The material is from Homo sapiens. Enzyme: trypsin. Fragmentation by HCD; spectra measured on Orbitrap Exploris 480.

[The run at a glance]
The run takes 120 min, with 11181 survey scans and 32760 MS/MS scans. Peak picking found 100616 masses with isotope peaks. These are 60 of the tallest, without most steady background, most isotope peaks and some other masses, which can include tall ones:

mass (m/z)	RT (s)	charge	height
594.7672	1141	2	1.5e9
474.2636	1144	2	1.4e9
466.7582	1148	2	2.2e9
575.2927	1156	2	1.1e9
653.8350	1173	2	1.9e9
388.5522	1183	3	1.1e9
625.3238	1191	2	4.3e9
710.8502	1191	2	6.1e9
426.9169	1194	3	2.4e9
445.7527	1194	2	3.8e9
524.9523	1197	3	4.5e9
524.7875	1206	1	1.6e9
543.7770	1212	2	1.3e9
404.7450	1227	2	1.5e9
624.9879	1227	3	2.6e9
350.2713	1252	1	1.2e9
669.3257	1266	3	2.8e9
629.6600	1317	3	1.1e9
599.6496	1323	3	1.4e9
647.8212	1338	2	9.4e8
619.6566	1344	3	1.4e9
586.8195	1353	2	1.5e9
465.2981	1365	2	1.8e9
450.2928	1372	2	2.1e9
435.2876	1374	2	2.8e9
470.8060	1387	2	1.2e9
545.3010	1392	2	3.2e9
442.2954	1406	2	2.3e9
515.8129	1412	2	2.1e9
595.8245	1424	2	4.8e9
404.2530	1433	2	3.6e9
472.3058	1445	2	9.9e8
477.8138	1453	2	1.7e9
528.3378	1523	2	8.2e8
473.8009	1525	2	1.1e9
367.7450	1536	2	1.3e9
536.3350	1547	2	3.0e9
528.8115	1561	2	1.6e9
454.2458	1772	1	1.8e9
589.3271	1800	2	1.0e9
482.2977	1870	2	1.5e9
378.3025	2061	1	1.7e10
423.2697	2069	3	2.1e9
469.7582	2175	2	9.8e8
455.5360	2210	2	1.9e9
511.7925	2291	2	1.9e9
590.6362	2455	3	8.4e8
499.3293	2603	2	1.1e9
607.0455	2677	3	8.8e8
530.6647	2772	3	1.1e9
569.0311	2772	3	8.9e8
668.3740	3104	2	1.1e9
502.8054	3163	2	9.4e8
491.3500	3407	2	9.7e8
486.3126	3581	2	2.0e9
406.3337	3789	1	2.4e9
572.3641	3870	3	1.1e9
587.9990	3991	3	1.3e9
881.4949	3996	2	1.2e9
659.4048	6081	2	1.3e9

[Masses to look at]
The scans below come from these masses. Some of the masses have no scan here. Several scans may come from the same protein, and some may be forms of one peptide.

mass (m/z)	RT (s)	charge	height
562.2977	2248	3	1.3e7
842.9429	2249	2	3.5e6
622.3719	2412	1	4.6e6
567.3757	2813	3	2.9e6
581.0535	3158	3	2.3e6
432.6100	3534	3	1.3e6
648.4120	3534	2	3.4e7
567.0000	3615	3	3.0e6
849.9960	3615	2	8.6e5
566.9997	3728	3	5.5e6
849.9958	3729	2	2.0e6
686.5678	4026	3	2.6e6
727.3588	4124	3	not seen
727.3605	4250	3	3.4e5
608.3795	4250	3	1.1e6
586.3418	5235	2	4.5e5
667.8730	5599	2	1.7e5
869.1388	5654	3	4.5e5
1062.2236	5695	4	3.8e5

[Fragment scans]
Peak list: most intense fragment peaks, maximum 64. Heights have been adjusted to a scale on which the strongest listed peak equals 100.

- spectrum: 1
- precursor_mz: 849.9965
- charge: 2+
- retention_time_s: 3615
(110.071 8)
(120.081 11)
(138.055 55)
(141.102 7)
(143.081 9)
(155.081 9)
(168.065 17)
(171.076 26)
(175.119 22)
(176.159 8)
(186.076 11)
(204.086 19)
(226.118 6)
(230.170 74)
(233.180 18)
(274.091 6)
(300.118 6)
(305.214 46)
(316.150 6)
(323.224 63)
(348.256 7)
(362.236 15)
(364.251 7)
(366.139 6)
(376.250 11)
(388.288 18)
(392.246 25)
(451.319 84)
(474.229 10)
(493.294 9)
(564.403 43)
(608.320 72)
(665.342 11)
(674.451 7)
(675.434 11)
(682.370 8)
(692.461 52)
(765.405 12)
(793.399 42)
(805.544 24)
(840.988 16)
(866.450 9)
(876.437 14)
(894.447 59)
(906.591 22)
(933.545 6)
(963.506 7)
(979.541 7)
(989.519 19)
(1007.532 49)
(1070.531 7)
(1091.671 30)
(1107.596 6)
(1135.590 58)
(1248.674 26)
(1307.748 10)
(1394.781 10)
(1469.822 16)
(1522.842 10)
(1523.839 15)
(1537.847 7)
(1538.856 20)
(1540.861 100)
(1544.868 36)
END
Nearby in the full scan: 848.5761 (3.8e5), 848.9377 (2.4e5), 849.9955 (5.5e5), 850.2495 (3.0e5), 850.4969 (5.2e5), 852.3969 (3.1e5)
Assignment: [+304.2071]-STN[+0.9840]GQTIQLK[+304.2071] (0.99)
From: Osteomodulin (OMD, Q99983)
Fragment annotation:
305.214,tag ion
364.251,a1
392.246,b1
451.319,y1
493.294,b2
564.403,y2
608.320,b3
665.342,b4
674.451,y3-H2O
675.434,y3-NH3
692.461,y3
765.405,a5
793.399,b5
805.544,y4
840.988,precursor-H2O^2+
866.450,a6
876.437,b6-H2O
894.447,b6
906.591,y5
979.541,a7
989.519,b7-H2O
1007.532,b7
1091.671,y7
1107.596,a8
1135.590,b8
1248.674,b9
1307.748,y9

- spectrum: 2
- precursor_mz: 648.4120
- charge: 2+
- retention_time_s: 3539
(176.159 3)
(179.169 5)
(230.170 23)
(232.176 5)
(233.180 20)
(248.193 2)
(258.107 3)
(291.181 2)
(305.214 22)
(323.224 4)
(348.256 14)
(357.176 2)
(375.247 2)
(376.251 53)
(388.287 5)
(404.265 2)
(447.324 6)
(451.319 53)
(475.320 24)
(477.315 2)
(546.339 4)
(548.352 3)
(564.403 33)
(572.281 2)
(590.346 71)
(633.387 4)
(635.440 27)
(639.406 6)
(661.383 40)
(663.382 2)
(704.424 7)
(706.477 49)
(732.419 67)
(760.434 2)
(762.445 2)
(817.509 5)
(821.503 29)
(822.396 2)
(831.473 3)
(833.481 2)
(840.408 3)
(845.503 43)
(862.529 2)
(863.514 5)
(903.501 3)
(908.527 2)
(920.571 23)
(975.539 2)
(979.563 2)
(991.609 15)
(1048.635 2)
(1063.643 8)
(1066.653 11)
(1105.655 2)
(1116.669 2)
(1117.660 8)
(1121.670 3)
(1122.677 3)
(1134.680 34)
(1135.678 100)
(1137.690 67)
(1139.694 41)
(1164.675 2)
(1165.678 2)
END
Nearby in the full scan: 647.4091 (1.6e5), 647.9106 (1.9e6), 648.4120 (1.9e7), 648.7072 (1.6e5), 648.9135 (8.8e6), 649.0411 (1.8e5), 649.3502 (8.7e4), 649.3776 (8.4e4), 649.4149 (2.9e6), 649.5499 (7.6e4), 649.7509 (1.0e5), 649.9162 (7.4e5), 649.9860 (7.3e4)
Assignment: [+304.2071]-AVDAALK[+304.2071] (0.99)
From: Kininogen-1 (KNG1, P01042)
Fragment annotation:
258.107,internal-DAA
305.214,tag ion
348.256,a1
357.176,internal-VDAA
376.251,b1
447.324,a2
451.319,y1
475.320,b2
564.403,y2
590.346,b3
633.387,a4
635.440,y3
639.406,precursor-H2O^2+
661.383,b4
704.424,a5
706.477,y4
732.419,b5
817.509,a6
821.503,y5
845.503,b6
920.571,y6

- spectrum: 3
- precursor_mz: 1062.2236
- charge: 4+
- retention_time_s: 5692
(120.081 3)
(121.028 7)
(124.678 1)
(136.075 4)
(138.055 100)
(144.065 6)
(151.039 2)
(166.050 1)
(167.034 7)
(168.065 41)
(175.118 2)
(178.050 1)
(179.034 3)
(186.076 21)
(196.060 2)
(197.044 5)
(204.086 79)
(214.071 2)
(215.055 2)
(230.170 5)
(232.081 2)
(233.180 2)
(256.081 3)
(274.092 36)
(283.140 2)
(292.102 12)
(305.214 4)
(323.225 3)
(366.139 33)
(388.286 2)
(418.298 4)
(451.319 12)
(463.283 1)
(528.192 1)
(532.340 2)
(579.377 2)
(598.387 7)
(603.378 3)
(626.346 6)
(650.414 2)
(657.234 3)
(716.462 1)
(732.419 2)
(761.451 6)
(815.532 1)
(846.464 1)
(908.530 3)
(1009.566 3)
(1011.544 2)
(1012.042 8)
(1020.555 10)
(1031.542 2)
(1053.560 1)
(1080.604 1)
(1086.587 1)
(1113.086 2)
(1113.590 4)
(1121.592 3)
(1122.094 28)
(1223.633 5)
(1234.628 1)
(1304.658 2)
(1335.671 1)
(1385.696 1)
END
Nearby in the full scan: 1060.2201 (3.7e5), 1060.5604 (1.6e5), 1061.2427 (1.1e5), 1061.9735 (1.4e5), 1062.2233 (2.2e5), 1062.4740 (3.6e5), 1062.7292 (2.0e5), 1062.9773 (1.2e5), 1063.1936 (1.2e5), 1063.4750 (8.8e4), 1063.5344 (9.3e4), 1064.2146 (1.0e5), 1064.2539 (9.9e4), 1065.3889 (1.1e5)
Assignment: [+304.2071]-LNAENN[+2204.7724]ATFYFK[+304.2071] as its M+1 isotope (0.90)
From: Kininogen-1 (KNG1, P01042)
Fragment annotation:
120.081,imm. F
136.075,imm. Y
138.055,HexNAc fragment
144.065,HexNAc fragment
168.065,HexNAc-2H2O
186.076,HexNAc-H2O
204.086,HexNAc
274.092,NeuAc-H2O
292.102,NeuAc
305.214,tag ion
366.139,HexHexNAc
418.298,b1
451.319,y1
528.192,Hex2HexNAc
532.340,b2
598.387,y2
603.378,b3
657.234,HexHexNAcNeuAc
732.419,b4
761.451,y3
846.464,b5
1009.566,y5
1020.555,Y0^2+
1031.542,b7
1080.604,y6
1122.094,Y1^2+
1223.633,Y2^2+
1304.658,Y3^2+
1385.696,Y4^2+

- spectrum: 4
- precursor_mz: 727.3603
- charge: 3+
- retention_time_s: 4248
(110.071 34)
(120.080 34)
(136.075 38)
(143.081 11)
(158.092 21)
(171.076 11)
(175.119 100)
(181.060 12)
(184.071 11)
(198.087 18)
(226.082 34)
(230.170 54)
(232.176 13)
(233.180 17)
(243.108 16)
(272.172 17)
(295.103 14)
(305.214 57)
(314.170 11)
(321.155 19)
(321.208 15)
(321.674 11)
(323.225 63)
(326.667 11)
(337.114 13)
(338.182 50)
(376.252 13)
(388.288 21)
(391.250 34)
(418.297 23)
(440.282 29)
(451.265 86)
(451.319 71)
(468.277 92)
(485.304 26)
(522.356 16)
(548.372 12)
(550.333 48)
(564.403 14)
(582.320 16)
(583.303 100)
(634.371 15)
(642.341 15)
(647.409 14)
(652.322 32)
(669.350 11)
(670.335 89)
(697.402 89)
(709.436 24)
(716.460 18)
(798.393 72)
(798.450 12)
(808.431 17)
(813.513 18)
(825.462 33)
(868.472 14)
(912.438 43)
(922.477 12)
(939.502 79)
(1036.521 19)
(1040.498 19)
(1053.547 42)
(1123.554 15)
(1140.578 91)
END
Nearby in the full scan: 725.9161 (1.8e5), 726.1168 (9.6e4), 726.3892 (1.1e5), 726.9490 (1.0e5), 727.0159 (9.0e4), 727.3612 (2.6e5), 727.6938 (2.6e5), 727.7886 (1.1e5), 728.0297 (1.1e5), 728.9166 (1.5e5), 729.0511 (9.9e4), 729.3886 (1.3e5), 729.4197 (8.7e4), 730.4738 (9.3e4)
Assignment: [+304.2071]-YN[+0.9840]SQNQSNNQFVLYR (0.95)
From: Kininogen-1 (KNG1, P01042)
Fragment annotation:
120.080,imm. F
136.075,imm. Y
158.092,y1-NH3
175.119,y1
243.108,internal-QN
305.214,tag ion
321.155,y2-NH3
338.182,y2
440.282,a1
451.265,y3
468.277,b1
550.333,y4
583.303,b2
642.341,a3
652.322,b3-H2O
670.335,b3
697.402,y5
798.393,b4
808.431,y6-NH3
825.462,y6
912.438,b5
922.477,y7-NH3
939.502,y7
1036.521,y8-NH3
1040.498,b6
1053.547,y8
1123.554,y9-NH3
1140.578,y9

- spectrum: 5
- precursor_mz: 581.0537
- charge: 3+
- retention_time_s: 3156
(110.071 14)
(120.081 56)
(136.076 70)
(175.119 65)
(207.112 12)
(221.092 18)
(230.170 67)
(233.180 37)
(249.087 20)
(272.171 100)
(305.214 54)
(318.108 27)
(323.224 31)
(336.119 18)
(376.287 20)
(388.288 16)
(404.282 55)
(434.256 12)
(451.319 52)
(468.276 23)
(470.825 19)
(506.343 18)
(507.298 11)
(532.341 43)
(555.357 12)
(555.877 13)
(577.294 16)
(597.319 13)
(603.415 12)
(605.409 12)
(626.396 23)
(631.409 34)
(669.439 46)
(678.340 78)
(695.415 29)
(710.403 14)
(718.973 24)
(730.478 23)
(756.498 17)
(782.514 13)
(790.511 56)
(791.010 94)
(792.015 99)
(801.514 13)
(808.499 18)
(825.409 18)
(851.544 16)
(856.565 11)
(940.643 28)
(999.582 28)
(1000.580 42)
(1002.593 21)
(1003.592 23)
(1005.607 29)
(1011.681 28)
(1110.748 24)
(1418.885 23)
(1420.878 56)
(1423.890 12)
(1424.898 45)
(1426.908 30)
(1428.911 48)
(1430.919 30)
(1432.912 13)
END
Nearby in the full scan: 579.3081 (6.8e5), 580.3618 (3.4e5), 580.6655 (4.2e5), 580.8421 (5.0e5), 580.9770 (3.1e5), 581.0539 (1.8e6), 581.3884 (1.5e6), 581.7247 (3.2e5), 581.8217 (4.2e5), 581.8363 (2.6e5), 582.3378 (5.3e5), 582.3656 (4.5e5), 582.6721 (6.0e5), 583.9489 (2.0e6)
Assignment: [+304.2071]-VQVVAGK[+304.2071]K[+304.2071] (0.99)
From: Kininogen-1 (KNG1, P01042)
Fragment annotation:
305.214,tag ion
376.287,a1
404.282,b1
451.319,y1
470.825,y3^2+
506.343,y4^2+
532.341,b2
555.877,y5^2+
603.415,a3
605.409,y6^2+
631.409,b3
669.439,y7^2+
730.478,b4
801.514,b5
940.643,y3
1011.681,y4
1110.748,y5

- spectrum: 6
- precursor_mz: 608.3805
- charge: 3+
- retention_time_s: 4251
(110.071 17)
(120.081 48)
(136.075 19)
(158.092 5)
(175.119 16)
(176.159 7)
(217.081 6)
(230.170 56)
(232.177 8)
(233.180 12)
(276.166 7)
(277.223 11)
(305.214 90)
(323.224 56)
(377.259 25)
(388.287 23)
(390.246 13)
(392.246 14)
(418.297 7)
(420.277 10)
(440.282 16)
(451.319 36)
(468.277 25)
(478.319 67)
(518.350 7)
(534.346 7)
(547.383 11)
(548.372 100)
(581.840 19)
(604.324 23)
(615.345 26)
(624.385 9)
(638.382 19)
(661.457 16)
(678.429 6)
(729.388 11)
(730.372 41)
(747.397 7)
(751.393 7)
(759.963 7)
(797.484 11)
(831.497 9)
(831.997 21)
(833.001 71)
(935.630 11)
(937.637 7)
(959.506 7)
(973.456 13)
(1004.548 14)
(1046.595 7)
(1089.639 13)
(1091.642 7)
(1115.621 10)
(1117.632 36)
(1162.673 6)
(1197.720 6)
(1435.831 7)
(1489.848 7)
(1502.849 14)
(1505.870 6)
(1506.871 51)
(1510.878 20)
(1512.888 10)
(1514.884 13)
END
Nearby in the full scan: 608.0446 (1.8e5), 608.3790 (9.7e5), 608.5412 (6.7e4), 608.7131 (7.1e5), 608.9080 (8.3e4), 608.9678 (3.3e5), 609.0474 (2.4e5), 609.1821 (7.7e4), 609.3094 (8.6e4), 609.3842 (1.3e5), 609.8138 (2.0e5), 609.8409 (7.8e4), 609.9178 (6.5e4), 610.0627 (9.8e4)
Assignment: [+304.2071]-YFDK[+304.2071]LPK[+304.2071] (0.99)
From: Osteomodulin (OMD, Q99983)
Fragment annotation:
120.081,imm. F
136.075,imm. Y
305.214,tag ion
440.282,a1
451.319,y1
468.277,b1
547.383,y4^2+
548.372,y2
581.840,b4^2+
615.345,b2
638.382,b5^2+
661.457,y3
678.429,y6^2+
730.372,b3
1162.673,b4

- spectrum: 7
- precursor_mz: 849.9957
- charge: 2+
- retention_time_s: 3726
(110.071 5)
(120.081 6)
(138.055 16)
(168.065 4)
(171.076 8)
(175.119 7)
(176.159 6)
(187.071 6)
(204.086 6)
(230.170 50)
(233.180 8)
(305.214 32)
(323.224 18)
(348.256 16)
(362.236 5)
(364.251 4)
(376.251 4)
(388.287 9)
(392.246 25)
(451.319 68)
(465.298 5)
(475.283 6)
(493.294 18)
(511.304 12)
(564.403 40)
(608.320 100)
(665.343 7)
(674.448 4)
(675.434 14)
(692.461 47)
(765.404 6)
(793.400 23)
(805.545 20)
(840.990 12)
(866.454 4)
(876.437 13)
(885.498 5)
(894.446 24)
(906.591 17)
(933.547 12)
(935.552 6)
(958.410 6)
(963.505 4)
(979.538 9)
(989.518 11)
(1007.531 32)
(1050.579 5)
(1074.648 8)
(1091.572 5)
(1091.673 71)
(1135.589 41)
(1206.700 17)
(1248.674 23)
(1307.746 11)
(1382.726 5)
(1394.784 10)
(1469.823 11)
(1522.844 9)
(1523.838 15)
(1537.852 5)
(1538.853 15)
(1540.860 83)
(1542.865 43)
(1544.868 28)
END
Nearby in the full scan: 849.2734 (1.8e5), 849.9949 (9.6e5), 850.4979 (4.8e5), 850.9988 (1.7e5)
The same precursor as scan 1, but 2 min later. Shared peaks include that scan's b9, y1, y2, y3, y4, y5, y7 and y9.
Assignment: [+304.2071]-STN[+0.9840]GQTIQLK[+304.2071] (0.99)
From: Osteomodulin (OMD, Q99983)
Fragment annotation:
305.214,tag ion
364.251,a1
392.246,b1
451.319,y1
465.298,a2
475.283,b2-H2O
493.294,b2
564.403,y2
608.320,b3
665.343,b4
674.448,y3-H2O
675.434,y3-NH3
692.461,y3
765.404,a5
793.400,b5
805.545,y4
840.990,precursor-H2O^2+
866.454,a6
876.437,b6-H2O
894.446,b6
906.591,y5
979.538,a7
989.518,b7-H2O
1007.531,b7
1074.648,y7-NH3
1091.673,y7
1135.589,b8
1206.700,y8
1248.674,b9
1307.746,y9

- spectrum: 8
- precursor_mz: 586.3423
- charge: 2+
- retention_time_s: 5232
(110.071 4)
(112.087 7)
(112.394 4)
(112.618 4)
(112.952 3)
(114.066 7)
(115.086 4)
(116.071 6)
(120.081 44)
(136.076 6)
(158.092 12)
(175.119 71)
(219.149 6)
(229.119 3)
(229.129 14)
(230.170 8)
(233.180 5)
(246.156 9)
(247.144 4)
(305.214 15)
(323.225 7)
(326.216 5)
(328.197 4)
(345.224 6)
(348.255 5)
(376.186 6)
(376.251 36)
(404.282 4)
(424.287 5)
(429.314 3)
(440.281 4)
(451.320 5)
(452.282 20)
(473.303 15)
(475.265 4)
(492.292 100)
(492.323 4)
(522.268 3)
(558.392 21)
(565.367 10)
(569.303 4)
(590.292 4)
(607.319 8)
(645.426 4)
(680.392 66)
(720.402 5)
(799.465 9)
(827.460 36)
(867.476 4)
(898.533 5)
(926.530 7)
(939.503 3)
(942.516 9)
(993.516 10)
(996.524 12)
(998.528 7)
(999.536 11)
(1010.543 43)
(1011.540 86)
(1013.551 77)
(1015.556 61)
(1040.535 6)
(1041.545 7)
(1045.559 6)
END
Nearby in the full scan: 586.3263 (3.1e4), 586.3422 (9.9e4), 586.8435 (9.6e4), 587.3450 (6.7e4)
Assignment: [+304.2071]-FIDFVAR (0.99)
From: Kininogen-1 (KNG1, P01042)
Fragment annotation:
112.087,imm. R-NH3
120.081,imm. F
158.092,y1-NH3
175.119,y1
219.149,internal-FV-CO
229.119,internal-ID
229.129,y2-NH3
246.156,y2
247.144,internal-FV
305.214,tag ion
328.197,y3-NH3
345.224,y3
376.186,internal-IDF
424.287,a1
452.282,b1
475.265,y4-NH3
492.292,y4
565.367,b2
590.292,y5-NH3
607.319,y5
680.392,b3
720.402,y6
799.465,a4
827.460,b4
898.533,a5
926.530,b5

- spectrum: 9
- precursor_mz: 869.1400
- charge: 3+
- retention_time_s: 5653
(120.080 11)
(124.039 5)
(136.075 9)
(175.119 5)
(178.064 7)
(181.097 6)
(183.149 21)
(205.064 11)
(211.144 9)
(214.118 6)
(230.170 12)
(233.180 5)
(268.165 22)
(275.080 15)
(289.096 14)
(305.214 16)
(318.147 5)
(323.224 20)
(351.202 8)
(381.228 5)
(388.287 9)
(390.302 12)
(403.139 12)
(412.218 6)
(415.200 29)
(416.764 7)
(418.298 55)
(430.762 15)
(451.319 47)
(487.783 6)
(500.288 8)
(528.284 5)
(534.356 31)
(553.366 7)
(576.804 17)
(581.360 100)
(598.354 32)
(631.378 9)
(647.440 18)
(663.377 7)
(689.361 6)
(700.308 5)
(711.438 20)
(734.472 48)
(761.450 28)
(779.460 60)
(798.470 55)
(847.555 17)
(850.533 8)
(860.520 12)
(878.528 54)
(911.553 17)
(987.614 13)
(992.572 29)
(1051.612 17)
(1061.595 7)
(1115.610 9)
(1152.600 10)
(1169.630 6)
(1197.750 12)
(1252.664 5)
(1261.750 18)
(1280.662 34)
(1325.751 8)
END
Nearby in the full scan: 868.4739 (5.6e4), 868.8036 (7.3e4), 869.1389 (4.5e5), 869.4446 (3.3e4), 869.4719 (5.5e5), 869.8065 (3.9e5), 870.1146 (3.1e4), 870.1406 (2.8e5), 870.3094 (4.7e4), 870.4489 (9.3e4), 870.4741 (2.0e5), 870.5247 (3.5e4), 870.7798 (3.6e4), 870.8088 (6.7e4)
Assignment: [+304.2071]-IYPTVNC[+57.0215]QPLGM[+15.9949]ISLM[+15.9949]K[+304.2071] (0.99)
From: Kininogen-1 (KNG1, P01042)
Fragment annotation:
136.075,imm. Y
183.149,internal-PL-CO
205.064,internal-GM[+15.9949]
211.144,internal-PL
214.118,internal-VN
268.165,internal-PLG
275.080,internal-NC[+57.0215]
289.096,internal-C[+57.0215]Q
305.214,tag ion
318.147,internal-LGM[+15.9949]
390.302,a1
403.139,internal-NC[+57.0215]Q
412.218,internal-PTVN
415.200,internal-PLGM[+15.9949]
418.298,b1
451.319,y1
528.284,internal-PLGM[+15.9949]I
534.356,y2-CH4SO
553.366,a2
581.360,b2
598.354,y2
631.378,y9-CH4SO^2+
647.440,y3-CH4SO
663.377,y9^2+
700.308,internal-PTVNC[+57.0215]Q
711.438,y3
734.472,y4-CH4SO
761.450,b4-H2O
779.460,b4
798.470,y4
847.555,y5-CH4SO
850.533,a5
860.520,b5-H2O
878.528,b5
911.553,y5
992.572,b6
1051.612,y7-CH4SO
1115.610,y7
1152.600,b7
1252.664,a8
1261.750,y9-CH4SO
1280.662,b8
1325.751,y9

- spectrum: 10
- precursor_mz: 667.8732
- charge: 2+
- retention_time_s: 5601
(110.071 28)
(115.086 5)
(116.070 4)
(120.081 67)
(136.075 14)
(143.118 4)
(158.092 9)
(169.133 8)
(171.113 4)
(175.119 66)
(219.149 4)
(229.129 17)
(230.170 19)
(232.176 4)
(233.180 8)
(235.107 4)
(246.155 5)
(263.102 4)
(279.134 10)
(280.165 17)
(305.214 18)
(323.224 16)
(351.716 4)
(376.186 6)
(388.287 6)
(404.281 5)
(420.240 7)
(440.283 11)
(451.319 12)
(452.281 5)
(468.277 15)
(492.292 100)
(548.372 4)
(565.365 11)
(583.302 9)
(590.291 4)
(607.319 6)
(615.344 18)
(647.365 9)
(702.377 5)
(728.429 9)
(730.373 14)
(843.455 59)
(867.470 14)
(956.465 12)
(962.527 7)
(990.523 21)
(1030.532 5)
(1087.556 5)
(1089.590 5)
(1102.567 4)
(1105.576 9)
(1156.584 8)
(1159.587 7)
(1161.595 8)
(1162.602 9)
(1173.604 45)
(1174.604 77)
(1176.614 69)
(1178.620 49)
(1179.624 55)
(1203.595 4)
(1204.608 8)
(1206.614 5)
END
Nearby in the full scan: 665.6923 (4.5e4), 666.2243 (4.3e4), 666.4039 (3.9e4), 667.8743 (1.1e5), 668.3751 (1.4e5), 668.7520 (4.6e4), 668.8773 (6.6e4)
Compared with scan 8, this peptide measures about 163.06 Da heavier. Shared peaks include scan 8's y1, y2, y4 and y5. Shifted by that mass: that scan's b1 to 615.344 (b2 here), b2 to 728.429 (b3 here), b3 to 843.455 (b4 here), b4 to 990.523 (b5 here), b5 to 1089.590 (b6 here).
Assignment: [+304.2071]-YFIDFVAR (0.99)
From: Kininogen-1 (KNG1, P01042)
Fragment annotation:
120.081,imm. F
136.075,imm. Y
143.118,internal-VA-CO
158.092,y1-NH3
171.113,internal-VA
175.119,y1
229.129,y2-NH3
235.107,internal-DF-CO
246.155,y2
263.102,internal-DF
305.214,tag ion
376.186,internal-FID
440.283,a1
468.277,b1
492.292,y4
590.291,y5-NH3
607.319,y5
615.344,b2
728.429,b3
843.455,b4
867.470,y7
962.527,a5
990.523,b5
1089.590,b6

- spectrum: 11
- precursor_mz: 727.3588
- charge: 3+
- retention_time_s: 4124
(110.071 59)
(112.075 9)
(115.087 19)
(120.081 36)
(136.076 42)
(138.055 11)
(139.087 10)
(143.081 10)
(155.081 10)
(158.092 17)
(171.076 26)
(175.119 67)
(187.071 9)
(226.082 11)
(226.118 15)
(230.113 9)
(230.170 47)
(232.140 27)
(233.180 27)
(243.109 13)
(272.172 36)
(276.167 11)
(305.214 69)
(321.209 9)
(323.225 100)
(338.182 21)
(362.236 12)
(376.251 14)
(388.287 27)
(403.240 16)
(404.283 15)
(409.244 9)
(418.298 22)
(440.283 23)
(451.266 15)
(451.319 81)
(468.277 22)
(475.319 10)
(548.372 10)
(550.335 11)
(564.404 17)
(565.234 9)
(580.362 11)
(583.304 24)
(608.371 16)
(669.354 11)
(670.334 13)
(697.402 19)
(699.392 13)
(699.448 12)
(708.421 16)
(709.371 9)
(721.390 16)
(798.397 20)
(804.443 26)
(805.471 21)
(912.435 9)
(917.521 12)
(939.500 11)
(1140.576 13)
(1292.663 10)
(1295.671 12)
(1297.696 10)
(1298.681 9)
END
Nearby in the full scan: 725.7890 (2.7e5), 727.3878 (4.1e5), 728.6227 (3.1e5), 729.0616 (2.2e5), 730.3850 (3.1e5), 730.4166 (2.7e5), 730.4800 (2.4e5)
Same precursor as scan 4, but 2 min earlier. Recurring here: scan 4's b5, y1, y2, y3, y4, y5, y7 and y9.
Assignment: [+304.2071]-YN[+0.9840]SQNQSNNQFVLYR (0.99)
From: Kininogen-1 (KNG1, P01042)
Fragment annotation:
120.081,imm. F
136.076,imm. Y
158.092,y1-NH3
175.119,y1
305.214,tag ion
338.182,y2
440.283,a1
451.266,y3
468.277,b1
550.335,y4
583.304,b2
670.334,b3
697.402,y5
798.397,b4
912.435,b5
939.500,y7
1140.576,y9

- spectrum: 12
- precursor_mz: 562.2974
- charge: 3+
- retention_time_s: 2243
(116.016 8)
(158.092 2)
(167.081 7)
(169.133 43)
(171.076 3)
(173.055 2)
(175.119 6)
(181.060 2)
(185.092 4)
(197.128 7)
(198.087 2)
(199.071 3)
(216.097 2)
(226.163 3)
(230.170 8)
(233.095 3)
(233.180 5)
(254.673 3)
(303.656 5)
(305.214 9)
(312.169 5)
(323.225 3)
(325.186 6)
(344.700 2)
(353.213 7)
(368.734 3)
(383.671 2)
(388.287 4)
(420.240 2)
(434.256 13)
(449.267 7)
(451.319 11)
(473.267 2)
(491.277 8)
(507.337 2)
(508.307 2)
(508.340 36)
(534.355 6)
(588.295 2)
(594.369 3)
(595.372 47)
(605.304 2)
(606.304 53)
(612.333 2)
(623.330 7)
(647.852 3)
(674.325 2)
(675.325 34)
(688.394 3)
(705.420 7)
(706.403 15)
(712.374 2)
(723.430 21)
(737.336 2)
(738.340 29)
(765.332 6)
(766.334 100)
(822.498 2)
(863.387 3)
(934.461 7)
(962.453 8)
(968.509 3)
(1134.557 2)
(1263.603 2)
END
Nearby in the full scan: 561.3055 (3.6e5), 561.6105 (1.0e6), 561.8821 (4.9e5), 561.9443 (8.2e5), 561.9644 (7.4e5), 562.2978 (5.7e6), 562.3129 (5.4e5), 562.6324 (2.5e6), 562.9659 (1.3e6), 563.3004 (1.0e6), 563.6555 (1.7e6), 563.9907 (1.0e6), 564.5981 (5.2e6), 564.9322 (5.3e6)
Assignment: [+304.2071]-EGDC[+57.0215]PVQSGK[+304.2071] (0.99)
From: Kininogen-1 (KNG1, P01042)
Fragment annotation:
169.133,internal-PV-CO
173.055,internal-GD
197.128,internal-PV
198.087,internal-QS-H2O
216.097,internal-QS
226.163,y1^2+
254.673,y2^2+
305.214,tag ion
325.186,internal-PVQ
353.213,y4-H2O^2+
434.256,b1
451.319,y1
473.267,b2-H2O
491.277,b2
508.340,y2
588.295,b3-H2O
595.372,y3
606.304,b3
705.420,y4-H2O
706.403,y4-NH3
723.430,y4
738.340,a4
766.334,b4
822.498,y5
863.387,b5
934.461,a6
962.453,b6

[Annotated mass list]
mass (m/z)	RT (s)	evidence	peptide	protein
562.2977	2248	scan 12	[+304.2071]-EGDC[+57.0215]PVQSGK[+304.2071]	KNG1
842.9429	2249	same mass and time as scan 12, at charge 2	[+304.2071]-EGDC[+57.0215]PVQSGK[+304.2071]	KNG1
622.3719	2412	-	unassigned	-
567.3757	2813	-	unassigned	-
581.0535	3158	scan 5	[+304.2071]-VQVVAGK[+304.2071]K[+304.2071]	KNG1
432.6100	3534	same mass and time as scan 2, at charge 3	[+304.2071]-AVDAALK[+304.2071]	KNG1
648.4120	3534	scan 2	[+304.2071]-AVDAALK[+304.2071]	KNG1
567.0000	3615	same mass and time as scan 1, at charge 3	[+304.2071]-STN[+0.9840]GQTIQLK[+304.2071]	OMD
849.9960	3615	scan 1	[+304.2071]-STN[+0.9840]GQTIQLK[+304.2071]	OMD
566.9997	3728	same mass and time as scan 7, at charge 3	[+304.2071]-STN[+0.9840]GQTIQLK[+304.2071]	OMD
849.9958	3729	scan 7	[+304.2071]-STN[+0.9840]GQTIQLK[+304.2071]	OMD
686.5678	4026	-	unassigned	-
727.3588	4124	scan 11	[+304.2071]-YN[+0.9840]SQNQSNNQFVLYR	KNG1
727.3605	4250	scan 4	[+304.2071]-YN[+0.9840]SQNQSNNQFVLYR	KNG1
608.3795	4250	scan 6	[+304.2071]-YFDK[+304.2071]LPK[+304.2071]	OMD
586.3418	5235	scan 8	[+304.2071]-FIDFVAR	KNG1
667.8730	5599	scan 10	[+304.2071]-YFIDFVAR	KNG1
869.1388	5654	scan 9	[+304.2071]-IYPTVNC[+57.0215]QPLGM[+15.9949]ISLM[+15.9949]K[+304.2071]	KNG1
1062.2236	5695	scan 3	[+304.2071]-LNAENN[+2204.7724]ATFYFK[+304.2071] as its M+1 isotope	KNG1

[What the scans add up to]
- Scans 1, 6 and 7: 2 peptides of Osteomodulin (OMD, Q99983). These scans cover residues 252-258 and 367-376 of its 421 residues.
- Scans 2, 3, 4, 5, 8, 9, 10, 11 and 12: 8 peptides of Kininogen-1 (KNG1, P01042). These scans cover residues 36-42, 44-58, 80-89, 289-300, 309-324 and 364-380 of its 644 residues.